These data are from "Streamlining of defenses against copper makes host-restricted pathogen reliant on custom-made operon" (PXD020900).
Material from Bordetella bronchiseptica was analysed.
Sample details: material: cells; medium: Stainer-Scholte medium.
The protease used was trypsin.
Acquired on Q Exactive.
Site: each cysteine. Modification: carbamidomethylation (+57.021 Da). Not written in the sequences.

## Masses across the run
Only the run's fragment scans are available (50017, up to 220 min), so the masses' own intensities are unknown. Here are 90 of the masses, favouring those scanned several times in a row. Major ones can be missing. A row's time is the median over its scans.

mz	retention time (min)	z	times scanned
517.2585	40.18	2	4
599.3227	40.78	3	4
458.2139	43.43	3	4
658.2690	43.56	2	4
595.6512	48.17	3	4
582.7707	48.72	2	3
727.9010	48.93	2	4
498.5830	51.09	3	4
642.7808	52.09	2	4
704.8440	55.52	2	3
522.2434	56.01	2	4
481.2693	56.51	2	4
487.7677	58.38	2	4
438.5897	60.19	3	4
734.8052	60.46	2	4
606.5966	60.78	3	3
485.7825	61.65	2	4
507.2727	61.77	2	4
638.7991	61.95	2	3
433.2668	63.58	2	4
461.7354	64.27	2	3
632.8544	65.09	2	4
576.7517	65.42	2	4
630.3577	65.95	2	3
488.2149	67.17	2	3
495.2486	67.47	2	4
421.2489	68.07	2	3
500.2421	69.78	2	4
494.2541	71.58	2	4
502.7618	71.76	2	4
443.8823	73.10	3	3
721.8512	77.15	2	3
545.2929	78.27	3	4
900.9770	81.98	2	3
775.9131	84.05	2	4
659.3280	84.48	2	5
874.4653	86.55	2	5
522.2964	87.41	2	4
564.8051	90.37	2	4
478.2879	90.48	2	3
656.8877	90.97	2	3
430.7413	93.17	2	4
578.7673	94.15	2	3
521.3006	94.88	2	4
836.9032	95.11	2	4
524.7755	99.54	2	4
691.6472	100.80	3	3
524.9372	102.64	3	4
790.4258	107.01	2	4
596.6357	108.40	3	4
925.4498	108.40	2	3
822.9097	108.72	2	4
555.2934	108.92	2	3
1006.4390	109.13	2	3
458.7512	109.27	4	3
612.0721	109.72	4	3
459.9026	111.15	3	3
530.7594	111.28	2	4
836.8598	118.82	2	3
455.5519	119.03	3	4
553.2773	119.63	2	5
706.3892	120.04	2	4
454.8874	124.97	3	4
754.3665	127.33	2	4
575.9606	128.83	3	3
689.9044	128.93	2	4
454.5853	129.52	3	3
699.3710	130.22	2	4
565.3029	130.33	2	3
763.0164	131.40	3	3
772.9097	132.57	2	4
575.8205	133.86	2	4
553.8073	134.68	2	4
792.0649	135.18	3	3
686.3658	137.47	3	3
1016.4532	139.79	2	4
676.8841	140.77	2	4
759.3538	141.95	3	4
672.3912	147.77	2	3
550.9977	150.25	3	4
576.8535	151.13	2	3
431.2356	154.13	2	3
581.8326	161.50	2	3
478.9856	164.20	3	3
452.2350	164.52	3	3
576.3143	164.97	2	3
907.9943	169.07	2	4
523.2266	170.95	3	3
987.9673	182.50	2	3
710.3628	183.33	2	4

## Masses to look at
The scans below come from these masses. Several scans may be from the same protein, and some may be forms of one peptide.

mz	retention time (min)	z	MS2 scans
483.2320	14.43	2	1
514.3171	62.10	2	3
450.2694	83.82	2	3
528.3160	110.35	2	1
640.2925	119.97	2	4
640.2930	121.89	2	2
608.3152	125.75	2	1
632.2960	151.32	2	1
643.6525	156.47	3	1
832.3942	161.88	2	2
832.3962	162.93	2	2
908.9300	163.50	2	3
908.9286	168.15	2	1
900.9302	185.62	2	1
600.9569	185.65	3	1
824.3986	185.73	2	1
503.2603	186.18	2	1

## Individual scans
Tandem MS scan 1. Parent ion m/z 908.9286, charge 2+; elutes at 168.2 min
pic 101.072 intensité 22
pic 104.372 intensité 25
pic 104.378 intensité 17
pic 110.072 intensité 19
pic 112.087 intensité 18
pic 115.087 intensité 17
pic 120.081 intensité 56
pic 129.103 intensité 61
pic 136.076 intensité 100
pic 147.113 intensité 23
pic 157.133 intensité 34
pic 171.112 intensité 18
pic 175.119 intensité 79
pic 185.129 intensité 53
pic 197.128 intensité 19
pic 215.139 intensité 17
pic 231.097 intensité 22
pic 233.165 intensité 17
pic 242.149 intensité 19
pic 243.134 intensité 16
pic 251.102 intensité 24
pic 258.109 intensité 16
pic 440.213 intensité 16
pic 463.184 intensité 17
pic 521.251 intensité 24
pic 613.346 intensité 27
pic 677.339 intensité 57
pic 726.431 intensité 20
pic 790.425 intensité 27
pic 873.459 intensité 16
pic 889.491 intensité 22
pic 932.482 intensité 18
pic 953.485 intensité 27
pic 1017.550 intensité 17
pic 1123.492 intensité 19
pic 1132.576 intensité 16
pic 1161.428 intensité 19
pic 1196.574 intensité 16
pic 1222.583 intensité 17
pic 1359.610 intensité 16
Peaks accounted for:
* 175.119 = y1+
* 521.251 = y5+
* 677.339 = y7+
* 790.425 = y8+
* 953.485 = y9+
* 1196.574 = y11+
* 185.129 = b2+
* 613.346 = y7-CH4SO+
* 726.431 = y8-CH4SO+
* 889.491 = y9-CH4SO+
* 1017.550 = y10-CH4SO+
* 1132.576 = y11-CH4SO+
* 440.213 = b5-H2O+
* 1123.492 = b10-NH3+
* 157.133 = a2+
* 171.112 = LG internal
* 251.102 = SY internal
* 258.109 = AEG internal
* 101.072 = Imm-Q
* 112.087 = Imm-R-NH3
* 136.076 = Imm-Y
Leading candidate: LAEGSYDQYLGVAM(+15.99)AGR (secure)

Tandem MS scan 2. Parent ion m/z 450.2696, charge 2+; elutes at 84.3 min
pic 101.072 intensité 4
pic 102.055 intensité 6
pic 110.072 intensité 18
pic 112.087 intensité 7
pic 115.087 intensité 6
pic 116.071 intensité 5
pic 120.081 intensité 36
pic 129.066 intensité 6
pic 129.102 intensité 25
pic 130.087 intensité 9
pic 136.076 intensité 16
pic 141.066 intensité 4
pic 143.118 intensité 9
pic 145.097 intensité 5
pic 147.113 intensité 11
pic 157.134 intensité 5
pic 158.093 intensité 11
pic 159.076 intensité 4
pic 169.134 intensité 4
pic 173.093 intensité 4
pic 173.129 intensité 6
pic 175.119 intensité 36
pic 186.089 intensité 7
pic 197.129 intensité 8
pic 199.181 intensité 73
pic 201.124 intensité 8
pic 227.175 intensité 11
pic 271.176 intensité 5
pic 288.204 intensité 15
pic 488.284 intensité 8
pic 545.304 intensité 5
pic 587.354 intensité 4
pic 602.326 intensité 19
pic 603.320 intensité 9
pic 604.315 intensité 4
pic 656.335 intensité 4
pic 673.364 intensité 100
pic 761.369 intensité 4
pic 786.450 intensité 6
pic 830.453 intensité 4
Peaks accounted for:
* 175.119 = y1+
* 288.204 = y2+
* 488.284 = y4+
* 545.304 = y5+
* 602.326 = y6+
* 673.364 = y7+
* 786.450 = y8+
* 227.175 = b2+
* 158.093 = y1-NH3+
* 271.176 = y2-NH3+
* 656.335 = y7-NH3+
* 199.181 = a2+
* 101.072 = AG-CO internal
* 129.066 = AG internal
* 186.089 = AGG internal
* 102.055 = Imm-E
* 112.087 = Imm-R-NH3
Leading candidate: LIAGGAELR (secure)

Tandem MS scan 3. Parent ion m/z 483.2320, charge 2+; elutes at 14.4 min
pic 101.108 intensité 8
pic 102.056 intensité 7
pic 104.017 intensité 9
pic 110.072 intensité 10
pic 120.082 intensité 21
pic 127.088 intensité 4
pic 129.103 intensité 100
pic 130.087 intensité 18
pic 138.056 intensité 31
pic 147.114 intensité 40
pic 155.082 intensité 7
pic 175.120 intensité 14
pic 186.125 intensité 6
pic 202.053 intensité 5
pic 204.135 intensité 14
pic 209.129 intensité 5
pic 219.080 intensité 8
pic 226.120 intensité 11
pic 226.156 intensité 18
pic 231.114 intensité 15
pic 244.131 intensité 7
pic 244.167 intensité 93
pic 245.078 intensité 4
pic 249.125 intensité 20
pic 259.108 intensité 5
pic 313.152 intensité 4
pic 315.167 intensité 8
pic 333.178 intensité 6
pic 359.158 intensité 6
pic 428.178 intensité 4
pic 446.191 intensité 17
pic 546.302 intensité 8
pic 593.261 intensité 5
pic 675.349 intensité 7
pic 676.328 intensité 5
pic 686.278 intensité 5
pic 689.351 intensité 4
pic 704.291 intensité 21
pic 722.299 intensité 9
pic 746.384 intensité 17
Peaks accounted for:
* 147.114 = y1+
* 244.167 = y2+
* 689.351 = y6+
* 722.299 = b6+
* 129.103 = y1-H2O+
* 130.087 = y1-NH3+
* 226.156 = y2-H2O+
* 259.108 = b2-H2O+
* 704.291 = b6-H2O+
* 102.056 = a1+
* 249.125 = a2+
* 359.158 = DKD internal
* 446.191 = SDKD internal
* 101.108 = Imm-K
* 120.082 = Imm-F
Leading candidate: EFSDKDPK (probable)

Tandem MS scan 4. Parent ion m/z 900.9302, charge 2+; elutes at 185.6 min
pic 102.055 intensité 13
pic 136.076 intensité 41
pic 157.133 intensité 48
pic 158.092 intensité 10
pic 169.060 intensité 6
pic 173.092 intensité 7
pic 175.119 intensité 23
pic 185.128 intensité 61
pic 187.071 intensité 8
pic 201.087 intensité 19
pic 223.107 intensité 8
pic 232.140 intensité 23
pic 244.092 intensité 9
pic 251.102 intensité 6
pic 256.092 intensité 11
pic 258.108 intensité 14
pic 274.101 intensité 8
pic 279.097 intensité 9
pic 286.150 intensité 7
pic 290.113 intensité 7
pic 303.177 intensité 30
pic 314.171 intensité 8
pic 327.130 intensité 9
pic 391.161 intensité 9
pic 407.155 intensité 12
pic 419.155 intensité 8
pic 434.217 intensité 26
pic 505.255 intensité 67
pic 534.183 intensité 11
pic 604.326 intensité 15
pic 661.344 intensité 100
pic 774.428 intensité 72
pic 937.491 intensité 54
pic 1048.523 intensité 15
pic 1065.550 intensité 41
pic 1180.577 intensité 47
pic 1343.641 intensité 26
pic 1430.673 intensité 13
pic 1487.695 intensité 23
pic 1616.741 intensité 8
Relative to scan 1, the neutral mass is about 16.00 Da lighter. The peaks in common include scan 1's b2+ and y1+. Shifted by that mass: scan 1's y5+ to 505.255, y7+ to 661.344, y8+ to 774.428, y9+ to 937.491, y11+ to 1180.577.
Peaks accounted for:
* 175.119 = y1+
* 232.140 = y2+
* 303.177 = y3+
* 434.217 = y4+
* 505.255 = y5+
* 604.326 = y6+
* 661.344 = y7+
* 774.428 = y8+
* 937.491 = y9+
* 1065.550 = y10+
* 1180.577 = y11+
* 1343.641 = y12+
* 1430.673 = y13+
* 1487.695 = y14+
* 1616.741 = y15+
* 185.128 = b2+
* 314.171 = b3+
* 158.092 = y1-NH3+
* 286.150 = y3-NH3+
* 1048.523 = y10-NH3+
* 157.133 = a2+
* 169.060 = EG-H2O internal
* 173.092 = AE-CO internal
* 187.071 = EG internal
* 201.087 = AE internal
* 223.107 = SY-CO internal
* 244.092 = DQ internal
* 251.102 = SY internal
* 256.092 = EGS-H2O internal
* 258.108 = AEG internal
* 274.101 = EGS internal
* 279.097 = YD internal
* 407.155 = YDQ internal
* 102.055 = Imm-E
* 136.076 = Imm-Y
Leading candidate: LAEGSYDQYLGVAMAGR (secure)

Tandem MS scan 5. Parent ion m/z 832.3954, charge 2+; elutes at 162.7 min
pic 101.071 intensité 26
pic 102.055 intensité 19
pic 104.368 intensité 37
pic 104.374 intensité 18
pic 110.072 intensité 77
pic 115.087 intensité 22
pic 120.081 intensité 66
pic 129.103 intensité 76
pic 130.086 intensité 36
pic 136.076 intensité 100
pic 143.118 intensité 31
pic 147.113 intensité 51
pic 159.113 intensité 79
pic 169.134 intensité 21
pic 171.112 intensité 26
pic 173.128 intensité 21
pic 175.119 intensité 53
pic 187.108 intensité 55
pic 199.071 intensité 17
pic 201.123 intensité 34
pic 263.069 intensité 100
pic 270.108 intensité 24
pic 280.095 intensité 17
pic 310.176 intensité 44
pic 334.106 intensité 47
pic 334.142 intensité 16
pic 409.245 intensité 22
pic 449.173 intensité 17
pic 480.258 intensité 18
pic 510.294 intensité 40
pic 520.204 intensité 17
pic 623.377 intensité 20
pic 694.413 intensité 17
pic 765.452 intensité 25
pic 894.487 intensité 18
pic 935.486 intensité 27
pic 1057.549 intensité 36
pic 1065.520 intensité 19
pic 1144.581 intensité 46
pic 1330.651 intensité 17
Peaks accounted for:
* 147.113 = y1+
* 310.176 = y2+
* 409.245 = y3+
* 510.294 = y4+
* 623.377 = y5+
* 694.413 = y6+
* 765.452 = y7+
* 894.487 = y8+
* 1057.549 = y9+
* 1144.581 = y10+
* 1330.651 = y12+
* 187.108 = b2+
* 334.142 = b3+
* 449.173 = b4+
* 520.204 = b5+
* 129.103 = y1-H2O+
* 130.086 = y1-NH3+
* 159.113 = a2+
* 173.128 = TV-CO internal
* 201.123 = TV internal
* 263.069 = M(+15.99)D internal
* 334.106 = M(+15.99)DA internal
* 102.055 = Imm-E
* 136.076 = Imm-Y
Leading candidate: SVM(+15.99)DASYEAALTVYK (secure)

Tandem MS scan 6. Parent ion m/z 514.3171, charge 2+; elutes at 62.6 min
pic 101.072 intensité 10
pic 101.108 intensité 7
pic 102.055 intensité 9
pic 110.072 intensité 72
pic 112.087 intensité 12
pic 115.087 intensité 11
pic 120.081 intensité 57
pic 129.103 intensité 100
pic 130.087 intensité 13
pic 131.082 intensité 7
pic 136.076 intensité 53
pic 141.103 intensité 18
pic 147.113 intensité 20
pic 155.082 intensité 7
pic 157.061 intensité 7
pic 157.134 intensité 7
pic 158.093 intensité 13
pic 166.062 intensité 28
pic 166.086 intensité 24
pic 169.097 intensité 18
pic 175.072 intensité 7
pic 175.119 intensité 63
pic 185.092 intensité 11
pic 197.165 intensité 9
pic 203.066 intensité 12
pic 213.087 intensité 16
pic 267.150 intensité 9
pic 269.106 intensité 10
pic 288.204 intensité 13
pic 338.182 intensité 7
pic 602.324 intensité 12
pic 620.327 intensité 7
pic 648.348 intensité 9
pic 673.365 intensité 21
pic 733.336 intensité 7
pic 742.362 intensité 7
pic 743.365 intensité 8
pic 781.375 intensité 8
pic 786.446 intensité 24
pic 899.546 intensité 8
Relative to scan 2, this peptide measures about 128.09 Da heavier. Shared peaks include scan 2's y1+, y2+, y6+, y7+ and y8+.
Peaks accounted for:
* 175.119 = y1+
* 288.204 = y2+
* 602.324 = y6+
* 673.365 = y7+
* 786.446 = y8+
* 899.546 = y9+
* 158.093 = y1-NH3+
* 101.108 = a1+
* 102.055 = Imm-E
* 112.087 = Imm-R-NH3
Leading candidate: KLIAGGAELR (secure)

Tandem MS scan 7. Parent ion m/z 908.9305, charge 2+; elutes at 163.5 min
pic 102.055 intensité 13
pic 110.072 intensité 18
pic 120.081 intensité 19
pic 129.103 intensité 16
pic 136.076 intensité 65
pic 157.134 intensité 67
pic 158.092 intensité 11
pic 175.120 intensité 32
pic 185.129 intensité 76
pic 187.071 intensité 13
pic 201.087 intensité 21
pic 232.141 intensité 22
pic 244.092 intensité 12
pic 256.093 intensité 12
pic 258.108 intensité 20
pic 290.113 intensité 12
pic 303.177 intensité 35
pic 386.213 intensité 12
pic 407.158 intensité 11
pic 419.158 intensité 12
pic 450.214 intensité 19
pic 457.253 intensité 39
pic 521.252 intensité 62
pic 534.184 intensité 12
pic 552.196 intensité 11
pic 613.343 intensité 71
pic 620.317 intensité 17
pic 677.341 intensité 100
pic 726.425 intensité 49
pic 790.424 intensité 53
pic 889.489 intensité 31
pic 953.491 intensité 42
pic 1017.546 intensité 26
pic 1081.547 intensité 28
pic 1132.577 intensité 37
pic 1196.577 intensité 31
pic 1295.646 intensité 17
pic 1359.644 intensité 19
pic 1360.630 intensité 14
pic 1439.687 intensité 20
The same precursor as scan 1, but 5 min earlier. The peaks in common include scan 1's b2+, y1+, y5+, y7+, y8+, y9+ and y11+.
Peaks accounted for:
* 175.120 = y1+
* 232.141 = y2+
* 303.177 = y3+
* 450.214 = y4+
* 521.252 = y5+
* 620.317 = y6+
* 677.341 = y7+
* 790.424 = y8+
* 953.491 = y9+
* 1081.547 = y10+
* 1196.577 = y11+
* 1359.644 = y12+
* 185.129 = b2+
* 158.092 = y1-NH3+
* 386.213 = y4-CH4SO+
* 457.253 = y5-CH4SO+
* 613.343 = y7-CH4SO+
* 726.425 = y8-CH4SO+
* 889.489 = y9-CH4SO+
* 1017.546 = y10-CH4SO+
* 1132.577 = y11-CH4SO+
* 1295.646 = y12-CH4SO+
* 1439.687 = y14-CH4SO+
* 157.134 = a2+
* 187.071 = EG internal
* 201.087 = AE internal
* 244.092 = DQ internal
* 258.108 = AEG internal
* 407.158 = YDQ internal
* 102.055 = Imm-E
* 136.076 = Imm-Y
Leading candidate: LAEGSYDQYLGVAM(+15.99)AGR (secure)

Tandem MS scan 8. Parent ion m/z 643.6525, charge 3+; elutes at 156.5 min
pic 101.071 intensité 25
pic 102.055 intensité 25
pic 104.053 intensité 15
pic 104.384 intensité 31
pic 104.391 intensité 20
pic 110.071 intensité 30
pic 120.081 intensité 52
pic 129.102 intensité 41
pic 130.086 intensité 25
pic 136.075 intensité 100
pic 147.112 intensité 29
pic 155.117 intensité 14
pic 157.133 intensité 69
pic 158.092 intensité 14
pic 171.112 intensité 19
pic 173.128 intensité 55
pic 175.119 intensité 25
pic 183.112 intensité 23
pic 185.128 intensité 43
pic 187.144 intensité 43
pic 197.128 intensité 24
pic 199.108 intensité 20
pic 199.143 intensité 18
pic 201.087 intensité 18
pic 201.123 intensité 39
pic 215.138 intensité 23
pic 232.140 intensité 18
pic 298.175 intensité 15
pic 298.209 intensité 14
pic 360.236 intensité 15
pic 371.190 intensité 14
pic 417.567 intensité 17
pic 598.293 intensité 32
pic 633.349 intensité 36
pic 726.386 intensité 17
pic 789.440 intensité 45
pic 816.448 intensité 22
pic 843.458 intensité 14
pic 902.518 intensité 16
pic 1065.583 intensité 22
Against scan 4, this peptide measures about 128.09 Da heavier. Shared peaks include scan 4's b2+. Moved by the same mass: that scan's y2+ to 360.236 (y3+ here), y5+ to 633.349 (y6+ here), y7+ to 789.440 (y8+ here), y8+ to 902.518 (y9+ here), y9+ to 1065.583 (y10+ here).
Peaks accounted for:
* 147.112 = y1+
* 360.236 = y3+
* 633.349 = y6+
* 789.440 = y8+
* 902.518 = y9+
* 1065.583 = y10+
* 185.128 = b2+
* 371.190 = b4+
* 129.102 = y1-H2O+
* 130.086 = y1-NH3+
* 157.133 = a2+
* 101.071 = Imm-Q
* 102.055 = Imm-E
* 104.053 = Imm-M
* 136.075 = Imm-Y
Leading candidate: LAEGSYDQYLGVAMAGRK (probable)

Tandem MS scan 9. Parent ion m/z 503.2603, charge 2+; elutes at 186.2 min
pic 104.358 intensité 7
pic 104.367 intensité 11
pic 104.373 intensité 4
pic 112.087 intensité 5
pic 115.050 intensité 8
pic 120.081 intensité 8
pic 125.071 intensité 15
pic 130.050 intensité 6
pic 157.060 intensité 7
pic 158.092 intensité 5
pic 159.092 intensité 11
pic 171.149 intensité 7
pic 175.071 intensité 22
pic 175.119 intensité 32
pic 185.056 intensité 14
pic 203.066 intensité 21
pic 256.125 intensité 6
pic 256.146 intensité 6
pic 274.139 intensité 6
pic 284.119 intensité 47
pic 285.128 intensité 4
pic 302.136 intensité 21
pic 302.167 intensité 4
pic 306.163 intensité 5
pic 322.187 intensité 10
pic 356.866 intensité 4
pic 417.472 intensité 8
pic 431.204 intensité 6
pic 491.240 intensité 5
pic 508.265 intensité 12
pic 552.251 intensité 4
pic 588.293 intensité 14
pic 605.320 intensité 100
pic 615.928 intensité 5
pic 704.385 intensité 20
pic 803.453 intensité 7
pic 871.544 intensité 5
Peaks accounted for:
* 175.119 = y1+
* 322.187 = y2+
* 508.265 = y3+
* 605.320 = y4+
* 704.385 = y5+
* 803.453 = y6+
* 203.066 = b2+
* 302.136 = b3+
* 158.092 = y1-NH3+
* 491.240 = y3-NH3+
* 588.293 = y4-NH3+
* 185.056 = b2-H2O+
* 284.119 = b3-H2O+
* 175.071 = a2+
* 274.139 = a3+
* 112.087 = Imm-R-NH3
* 120.081 = Imm-F
* 159.092 = Imm-W
Leading candidate: DSVVPWFR (secure)

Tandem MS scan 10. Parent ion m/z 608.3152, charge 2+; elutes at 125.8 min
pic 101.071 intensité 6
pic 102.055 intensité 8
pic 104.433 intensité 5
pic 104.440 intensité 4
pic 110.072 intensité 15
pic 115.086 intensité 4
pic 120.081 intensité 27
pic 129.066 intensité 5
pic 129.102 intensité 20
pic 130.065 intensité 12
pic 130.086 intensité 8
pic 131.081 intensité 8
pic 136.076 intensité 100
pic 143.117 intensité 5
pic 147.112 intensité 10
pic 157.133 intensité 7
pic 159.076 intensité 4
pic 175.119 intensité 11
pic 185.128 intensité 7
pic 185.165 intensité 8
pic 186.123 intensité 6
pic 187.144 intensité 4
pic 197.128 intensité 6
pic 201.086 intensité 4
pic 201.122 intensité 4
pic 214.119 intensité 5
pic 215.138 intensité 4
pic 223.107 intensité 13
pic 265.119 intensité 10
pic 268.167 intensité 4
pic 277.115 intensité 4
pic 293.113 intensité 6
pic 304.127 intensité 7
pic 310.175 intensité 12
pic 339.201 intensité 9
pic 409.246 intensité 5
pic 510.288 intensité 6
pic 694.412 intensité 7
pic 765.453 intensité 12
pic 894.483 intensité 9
Compared with scan 5, this peptide measures about 448.16 Da lighter. Recurring here: scan 5's y1+, y2+, y3+, y4+, y6+, y7+ and y8+.
Peaks accounted for:
* 147.112 = y1+
* 310.175 = y2+
* 409.246 = y3+
* 510.288 = y4+
* 694.412 = y6+
* 765.453 = y7+
* 894.483 = y8+
* 159.076 = b2+
* 129.102 = y1-H2O+
* 130.086 = y1-NH3+
* 339.201 = y6-NH3++
* 304.127 = b3-H2O+
* 131.081 = a2+
* 157.133 = AL-CO internal
* 185.128 = AL internal
* 187.144 = LT-CO internal
* 197.128 = LT-H2O internal
* 201.086 = EA internal
* 201.122 = TV internal
* 215.138 = LT internal
* 265.119 = YE-CO internal
* 293.113 = YE internal
* 102.055 = Imm-E
* 136.076 = Imm-Y
Leading candidate: ASYEAALTVYK (secure)

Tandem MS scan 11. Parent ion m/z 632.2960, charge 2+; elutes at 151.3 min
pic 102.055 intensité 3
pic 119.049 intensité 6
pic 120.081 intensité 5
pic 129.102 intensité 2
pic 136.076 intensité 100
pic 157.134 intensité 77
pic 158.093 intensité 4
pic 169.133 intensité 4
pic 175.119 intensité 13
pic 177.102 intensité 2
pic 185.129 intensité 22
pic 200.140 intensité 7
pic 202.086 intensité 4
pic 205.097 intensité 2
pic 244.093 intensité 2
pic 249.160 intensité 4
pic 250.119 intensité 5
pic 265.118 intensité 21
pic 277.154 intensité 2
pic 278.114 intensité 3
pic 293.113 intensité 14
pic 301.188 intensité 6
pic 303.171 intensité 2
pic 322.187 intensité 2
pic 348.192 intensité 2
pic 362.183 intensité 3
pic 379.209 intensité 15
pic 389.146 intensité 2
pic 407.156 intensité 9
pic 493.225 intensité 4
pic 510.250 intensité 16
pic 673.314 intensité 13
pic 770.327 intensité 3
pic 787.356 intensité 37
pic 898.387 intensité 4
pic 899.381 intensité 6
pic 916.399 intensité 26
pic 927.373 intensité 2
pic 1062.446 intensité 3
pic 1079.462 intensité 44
Peaks accounted for:
* 175.119 = y1+
* 322.187 = y2+
* 379.209 = y3+
* 510.250 = y4+
* 673.314 = y5+
* 787.356 = y6+
* 916.399 = y7+
* 1079.462 = y8+
* 185.129 = b2+
* 348.192 = b3+
* 158.093 = y1-NH3+
* 362.183 = y3-NH3+
* 493.225 = y4-NH3+
* 770.327 = y6-NH3+
* 898.387 = y7-H2O+
* 899.381 = y7-NH3+
* 157.134 = a2+
* 177.102 = GF-CO internal
* 205.097 = GF internal
* 244.093 = EN internal
* 249.160 = IY-CO internal
* 250.119 = NY-CO internal
* 265.118 = YE-CO internal
* 277.154 = IY internal
* 278.114 = NY internal
* 293.113 = YE internal
* 389.146 = YEN-H2O internal
* 407.156 = YEN internal
* 102.055 = Imm-E
* 120.081 = Imm-F
* 136.076 = Imm-Y
Leading candidate: AIYENYMGFR (secure)

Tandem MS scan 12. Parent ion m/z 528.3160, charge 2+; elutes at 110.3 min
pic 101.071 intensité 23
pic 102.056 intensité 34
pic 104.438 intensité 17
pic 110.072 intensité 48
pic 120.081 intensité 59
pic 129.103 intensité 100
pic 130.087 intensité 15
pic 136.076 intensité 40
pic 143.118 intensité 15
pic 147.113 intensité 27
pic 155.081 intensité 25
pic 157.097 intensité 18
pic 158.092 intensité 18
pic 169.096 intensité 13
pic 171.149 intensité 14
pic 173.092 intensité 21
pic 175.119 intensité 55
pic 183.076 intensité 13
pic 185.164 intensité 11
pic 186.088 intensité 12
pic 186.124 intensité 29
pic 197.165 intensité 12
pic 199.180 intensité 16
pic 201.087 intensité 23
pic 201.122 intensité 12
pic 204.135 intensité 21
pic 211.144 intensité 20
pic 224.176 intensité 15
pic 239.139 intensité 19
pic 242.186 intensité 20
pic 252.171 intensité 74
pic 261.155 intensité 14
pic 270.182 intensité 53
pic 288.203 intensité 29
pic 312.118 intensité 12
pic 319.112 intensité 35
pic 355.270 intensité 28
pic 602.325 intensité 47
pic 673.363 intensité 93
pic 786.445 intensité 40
Relative to scan 6, the neutral mass is about 28.00 Da heavier. Recurring here: scan 6's y1+, y2+, y6+, y7+ and y8+.
Peaks accounted for:
* 175.119 = y1+
* 288.203 = y2+
* 602.325 = y6+
* 673.363 = y7+
* 786.445 = y8+
* 157.097 = b1+
* 270.182 = b2+
* 158.092 = y1-NH3+
* 252.171 = b2-H2O+
* 129.103 = a1+
* 242.186 = a2+
* 355.270 = a3+
* 173.092 = AE-CO internal
* 183.076 = AE-H2O internal
* 186.088 = AGG internal
* 201.087 = AE internal
* 102.056 = Imm-E
Leading candidate: (+27.99)-KLIAGGAELR (favoured)

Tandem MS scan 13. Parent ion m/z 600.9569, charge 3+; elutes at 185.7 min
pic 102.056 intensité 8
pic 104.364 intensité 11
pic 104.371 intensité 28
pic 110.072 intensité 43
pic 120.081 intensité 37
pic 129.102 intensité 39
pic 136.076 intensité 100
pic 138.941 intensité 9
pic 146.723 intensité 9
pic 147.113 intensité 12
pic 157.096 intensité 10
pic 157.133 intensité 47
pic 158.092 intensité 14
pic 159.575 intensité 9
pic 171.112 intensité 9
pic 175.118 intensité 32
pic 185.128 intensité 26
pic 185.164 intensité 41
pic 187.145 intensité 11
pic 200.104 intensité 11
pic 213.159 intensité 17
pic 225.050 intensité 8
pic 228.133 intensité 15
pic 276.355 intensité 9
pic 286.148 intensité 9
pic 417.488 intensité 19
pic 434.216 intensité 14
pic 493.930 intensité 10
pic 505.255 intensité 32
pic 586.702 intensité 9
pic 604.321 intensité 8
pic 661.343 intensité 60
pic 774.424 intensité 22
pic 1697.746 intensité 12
Same neutral mass as scan 4, in a different charge state and at about the same time. Shared peaks include scan 4's b2+, y1+, y4+, y5+, y6+, y7+ and y8+.
Peaks accounted for:
* 175.118 = y1+
* 434.216 = y4+
* 505.255 = y5+
* 604.321 = y6+
* 661.343 = y7+
* 774.424 = y8+
* 185.128 = b2+
* 158.092 = y1-NH3+
* 286.148 = y3-NH3+
* 157.133 = a2+
* 129.102 = GV-CO internal
* 157.096 = GV internal
* 171.112 = LG internal
* 228.133 = GVA internal
* 102.056 = Imm-E
* 136.076 = Imm-Y
Leading candidate: LAEGSYDQYLGVAMAGR (probable)

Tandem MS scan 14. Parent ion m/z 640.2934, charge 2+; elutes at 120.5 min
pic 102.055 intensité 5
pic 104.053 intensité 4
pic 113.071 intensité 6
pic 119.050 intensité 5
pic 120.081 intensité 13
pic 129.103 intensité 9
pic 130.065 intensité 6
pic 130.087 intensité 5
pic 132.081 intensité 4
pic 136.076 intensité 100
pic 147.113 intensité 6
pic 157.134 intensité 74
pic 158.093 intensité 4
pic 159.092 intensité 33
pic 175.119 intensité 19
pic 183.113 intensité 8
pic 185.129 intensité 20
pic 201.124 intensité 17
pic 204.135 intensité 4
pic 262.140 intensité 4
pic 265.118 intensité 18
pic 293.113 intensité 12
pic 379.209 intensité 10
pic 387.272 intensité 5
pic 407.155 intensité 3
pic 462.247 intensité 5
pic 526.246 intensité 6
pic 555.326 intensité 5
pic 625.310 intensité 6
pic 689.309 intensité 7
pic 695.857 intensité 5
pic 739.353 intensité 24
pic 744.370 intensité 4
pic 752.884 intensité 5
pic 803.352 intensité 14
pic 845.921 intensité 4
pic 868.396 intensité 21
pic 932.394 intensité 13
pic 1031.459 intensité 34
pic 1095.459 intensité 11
Relative to scan 11, the neutral mass is about 15.99 Da heavier. The peaks in common include that scan's b2+, y1+ and y3+. Shifted by that mass: scan 11's y4+ to 526.246, y5+ to 689.309, y6+ to 803.352, y7+ to 932.394, y8+ to 1095.459.
Peaks accounted for:
* 175.119 = y1+
* 379.209 = y3+
* 526.246 = y4+
* 689.309 = y5+
* 803.352 = y6+
* 932.394 = y7+
* 1095.459 = y8+
* 185.129 = b2+
* 158.093 = y1-NH3+
* 462.247 = y4-CH4SO+
* 625.310 = y5-CH4SO+
* 739.353 = y6-CH4SO+
* 868.396 = y7-CH4SO+
* 1031.459 = y8-CH4SO+
* 157.134 = a2+
* 265.118 = YE-CO internal
* 293.113 = YE internal
* 407.155 = YEN internal
* 102.055 = Imm-E
* 104.053 = Imm-M
* 120.081 = Imm-F
* 136.076 = Imm-Y
Leading candidate: AIYENYM(+15.99)GFR (secure)

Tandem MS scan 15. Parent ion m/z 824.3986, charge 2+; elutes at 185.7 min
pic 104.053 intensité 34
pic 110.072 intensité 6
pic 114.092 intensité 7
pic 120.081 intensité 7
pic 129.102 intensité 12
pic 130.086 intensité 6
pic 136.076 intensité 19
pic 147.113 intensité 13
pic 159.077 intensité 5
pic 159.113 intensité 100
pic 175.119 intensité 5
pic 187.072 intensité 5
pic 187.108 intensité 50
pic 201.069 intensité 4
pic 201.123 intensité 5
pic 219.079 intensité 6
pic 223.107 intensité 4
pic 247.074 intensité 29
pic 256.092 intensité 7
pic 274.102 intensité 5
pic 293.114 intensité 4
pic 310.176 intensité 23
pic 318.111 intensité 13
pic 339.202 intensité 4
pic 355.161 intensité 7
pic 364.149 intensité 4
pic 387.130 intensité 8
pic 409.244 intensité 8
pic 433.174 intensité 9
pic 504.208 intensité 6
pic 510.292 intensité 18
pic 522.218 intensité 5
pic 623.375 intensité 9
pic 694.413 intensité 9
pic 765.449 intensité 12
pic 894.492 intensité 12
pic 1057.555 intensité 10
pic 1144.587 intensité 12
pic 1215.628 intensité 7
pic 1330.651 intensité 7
Compared with scan 5, this peptide measures about 15.99 Da lighter. Recurring here: that scan's y4+, y5+, y6+, y7+, y8+, y9+, y10+ and y12+. Moved by the same mass: scan 5's b4+ to 433.174, b5+ to 504.208.
Peaks accounted for:
* 147.113 = y1+
* 310.176 = y2+
* 409.244 = y3+
* 510.292 = y4+
* 623.375 = y5+
* 694.413 = y6+
* 765.449 = y7+
* 894.492 = y8+
* 1057.555 = y9+
* 1144.587 = y10+
* 1215.628 = y11+
* 1330.651 = y12+
* 187.108 = b2+
* 433.174 = b4+
* 504.208 = b5+
* 129.102 = y1-H2O+
* 130.086 = y1-NH3+
* 159.113 = a2+
* 159.077 = AS internal
* 187.072 = DA internal
* 201.123 = TV internal
* 219.079 = MD-CO internal
* 247.074 = MD internal
* 256.092 = DAS-H2O internal
* 274.102 = DAS internal
* 293.114 = YE internal
* 318.111 = MDA internal
* 364.149 = YEA internal
* 104.053 = Imm-M
* 136.076 = Imm-Y
Leading candidate: SVMDASYEAALTVYK (secure)

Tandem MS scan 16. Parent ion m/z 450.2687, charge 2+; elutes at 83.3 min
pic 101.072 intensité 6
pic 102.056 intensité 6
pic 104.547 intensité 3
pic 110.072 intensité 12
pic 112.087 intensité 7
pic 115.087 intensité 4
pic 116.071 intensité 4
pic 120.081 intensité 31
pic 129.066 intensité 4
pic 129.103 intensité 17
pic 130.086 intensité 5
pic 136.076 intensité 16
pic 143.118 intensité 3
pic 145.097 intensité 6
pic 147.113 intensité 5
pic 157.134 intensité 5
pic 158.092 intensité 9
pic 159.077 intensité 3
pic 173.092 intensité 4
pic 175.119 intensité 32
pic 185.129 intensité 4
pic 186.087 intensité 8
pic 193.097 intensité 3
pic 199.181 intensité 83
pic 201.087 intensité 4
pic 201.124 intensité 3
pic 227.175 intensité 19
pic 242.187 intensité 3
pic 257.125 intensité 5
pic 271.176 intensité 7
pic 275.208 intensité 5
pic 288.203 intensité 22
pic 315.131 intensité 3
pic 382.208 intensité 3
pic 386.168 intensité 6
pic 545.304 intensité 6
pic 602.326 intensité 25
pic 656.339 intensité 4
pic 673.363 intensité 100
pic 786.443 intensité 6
Same precursor as scan 2. Shared peaks include scan 2's b2+, y1+, y2+, y5+, y6+, y7+ and y8+.
Peaks accounted for:
* 175.119 = y1+
* 288.203 = y2+
* 545.304 = y5+
* 602.326 = y6+
* 673.363 = y7+
* 786.443 = y8+
* 227.175 = b2+
* 158.092 = y1-NH3+
* 271.176 = y2-NH3+
* 656.339 = y7-NH3+
* 199.181 = a2+
* 101.072 = AG-CO internal
* 129.066 = AG internal
* 157.134 = IA-CO internal
* 173.092 = AE-CO internal
* 185.129 = IA internal
* 186.087 = AGG internal
* 201.087 = AE internal
* 257.125 = AGGA internal
* 315.131 = GGAE internal
* 102.056 = Imm-E
* 112.087 = Imm-R-NH3
Leading candidate: LIAGGAELR (secure)

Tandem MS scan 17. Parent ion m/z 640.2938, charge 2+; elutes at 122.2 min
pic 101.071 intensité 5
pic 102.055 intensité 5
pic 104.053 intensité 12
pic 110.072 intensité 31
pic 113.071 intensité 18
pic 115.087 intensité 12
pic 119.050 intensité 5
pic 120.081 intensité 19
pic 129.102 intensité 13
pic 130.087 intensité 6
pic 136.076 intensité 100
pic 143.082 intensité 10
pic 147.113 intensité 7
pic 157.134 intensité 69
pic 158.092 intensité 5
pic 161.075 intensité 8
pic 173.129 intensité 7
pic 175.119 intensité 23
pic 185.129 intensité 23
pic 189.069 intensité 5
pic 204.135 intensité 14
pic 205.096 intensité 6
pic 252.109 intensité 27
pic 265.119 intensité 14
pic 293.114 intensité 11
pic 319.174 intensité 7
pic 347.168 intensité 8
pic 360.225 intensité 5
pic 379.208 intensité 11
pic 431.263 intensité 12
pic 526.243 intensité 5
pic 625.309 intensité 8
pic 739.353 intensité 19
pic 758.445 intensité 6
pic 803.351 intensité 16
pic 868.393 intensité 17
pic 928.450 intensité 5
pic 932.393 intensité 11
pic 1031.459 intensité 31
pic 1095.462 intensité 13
The same precursor as scan 14, but 2 min later. Shared peaks include scan 14's b2+, y1+, y3+, y4+, y6+, y7+ and y8+.
Peaks accounted for:
* 175.119 = y1+
* 379.208 = y3+
* 526.243 = y4+
* 803.351 = y6+
* 932.393 = y7+
* 1095.462 = y8+
* 185.129 = b2+
* 158.092 = y1-NH3+
* 625.309 = y5-CH4SO+
* 739.353 = y6-CH4SO+
* 868.393 = y7-CH4SO+
* 1031.459 = y8-CH4SO+
* 157.134 = a2+
* 205.096 = GF internal
* 265.119 = YE-CO internal
* 293.114 = YE internal
* 102.055 = Imm-E
* 104.053 = Imm-M
* 120.081 = Imm-F
* 136.076 = Imm-Y
Leading candidate: AIYENYM(+15.99)GFR (secure)

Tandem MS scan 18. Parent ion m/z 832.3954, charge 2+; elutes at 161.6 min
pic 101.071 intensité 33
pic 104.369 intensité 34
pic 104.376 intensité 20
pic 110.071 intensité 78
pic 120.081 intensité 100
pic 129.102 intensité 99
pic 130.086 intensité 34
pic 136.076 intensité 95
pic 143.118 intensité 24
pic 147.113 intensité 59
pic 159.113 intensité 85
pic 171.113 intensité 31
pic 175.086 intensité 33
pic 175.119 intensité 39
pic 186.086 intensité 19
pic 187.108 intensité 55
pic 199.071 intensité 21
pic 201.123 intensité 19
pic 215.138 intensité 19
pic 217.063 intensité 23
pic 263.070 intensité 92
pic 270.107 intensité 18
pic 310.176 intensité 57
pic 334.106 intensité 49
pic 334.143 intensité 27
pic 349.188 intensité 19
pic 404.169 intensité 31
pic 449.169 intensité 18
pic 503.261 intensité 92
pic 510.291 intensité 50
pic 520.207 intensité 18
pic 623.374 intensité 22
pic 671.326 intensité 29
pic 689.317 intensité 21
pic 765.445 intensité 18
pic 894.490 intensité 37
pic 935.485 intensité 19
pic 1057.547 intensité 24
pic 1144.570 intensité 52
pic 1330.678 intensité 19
The same precursor as scan 5. Shared peaks include that scan's y1+, y2+, y4+, y5+, y7+, y8+, y9+ and y10+.
Peaks accounted for:
* 147.113 = y1+
* 310.176 = y2+
* 510.291 = y4+
* 623.374 = y5+
* 765.445 = y7+
* 894.490 = y8+
* 1057.547 = y9+
* 1144.570 = y10+
* 187.108 = b2+
* 334.143 = b3+
* 449.169 = b4+
* 520.207 = b5+
* 129.102 = y1-H2O+
* 130.086 = y1-NH3+
* 159.113 = a2+
* 201.123 = TV internal
* 215.138 = LT internal
* 263.070 = M(+15.99)D internal
* 334.106 = M(+15.99)DA internal
* 136.076 = Imm-Y
Leading candidate: SVM(+15.99)DASYEAALTVYK (secure)

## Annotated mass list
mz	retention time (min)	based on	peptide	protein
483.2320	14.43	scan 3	EFSDKDPK	ABC transporter, substrate-binding protein, family 7 (A0ABR4RIB3)
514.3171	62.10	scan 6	KLIAGGAELR	ABC transporter, substrate-binding protein, family 7 (A0ABR4RIB3)
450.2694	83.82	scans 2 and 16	LIAGGAELR	ABC transporter, substrate-binding protein, family 7 (A0ABR4RIB3)
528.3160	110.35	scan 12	(+27.99)-KLIAGGAELR (uncertain)	ABC transporter, substrate-binding protein, family 7 (A0ABR4RIB3), if the peptide is right
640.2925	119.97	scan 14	AIYENYM(+15.99)GFR	ABC transporter, substrate-binding protein, family 7 (A0ABR4RIB3)
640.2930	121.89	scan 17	AIYENYM(+15.99)GFR	ABC transporter, substrate-binding protein, family 7 (A0ABR4RIB3)
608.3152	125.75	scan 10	ASYEAALTVYK	ABC transporter, substrate-binding protein, family 7 (A0ABR4RIB3)
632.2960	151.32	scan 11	AIYENYMGFR	ABC transporter, substrate-binding protein, family 7 (A0ABR4RIB3)
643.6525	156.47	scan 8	LAEGSYDQYLGVAMAGRK	ABC transporter, substrate-binding protein, family 7 (A0ABR4RIB3)
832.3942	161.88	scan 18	SVM(+15.99)DASYEAALTVYK	ABC transporter, substrate-binding protein, family 7 (A0ABR4RIB3)
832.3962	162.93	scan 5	SVM(+15.99)DASYEAALTVYK	ABC transporter, substrate-binding protein, family 7 (A0ABR4RIB3)
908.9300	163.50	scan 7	LAEGSYDQYLGVAM(+15.99)AGR	ABC transporter, substrate-binding protein, family 7 (A0ABR4RIB3)
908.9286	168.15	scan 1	LAEGSYDQYLGVAM(+15.99)AGR	ABC transporter, substrate-binding protein, family 7 (A0ABR4RIB3)
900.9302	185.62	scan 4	LAEGSYDQYLGVAMAGR	ABC transporter, substrate-binding protein, family 7 (A0ABR4RIB3)
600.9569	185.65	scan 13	LAEGSYDQYLGVAMAGR	ABC transporter, substrate-binding protein, family 7 (A0ABR4RIB3)
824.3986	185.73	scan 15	SVMDASYEAALTVYK	ABC transporter, substrate-binding protein, family 7 (A0ABR4RIB3)
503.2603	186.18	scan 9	DSVVPWFR	ABC transporter, substrate-binding protein, family 7 (A0ABR4RIB3)

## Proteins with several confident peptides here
- Scans 1, 2, 3, 4, 5, 6, 7, 8, 9, 10, 11, 13, 14, 15, 16, 17 and 18: 9 peptides of ABC transporter, substrate-binding protein, family 7 (L490_4178, A0ABR4RIB3). These scans cover residues 291-300, 305-327 and 330-365 of its 365 residues. Scan 12 may belong here too.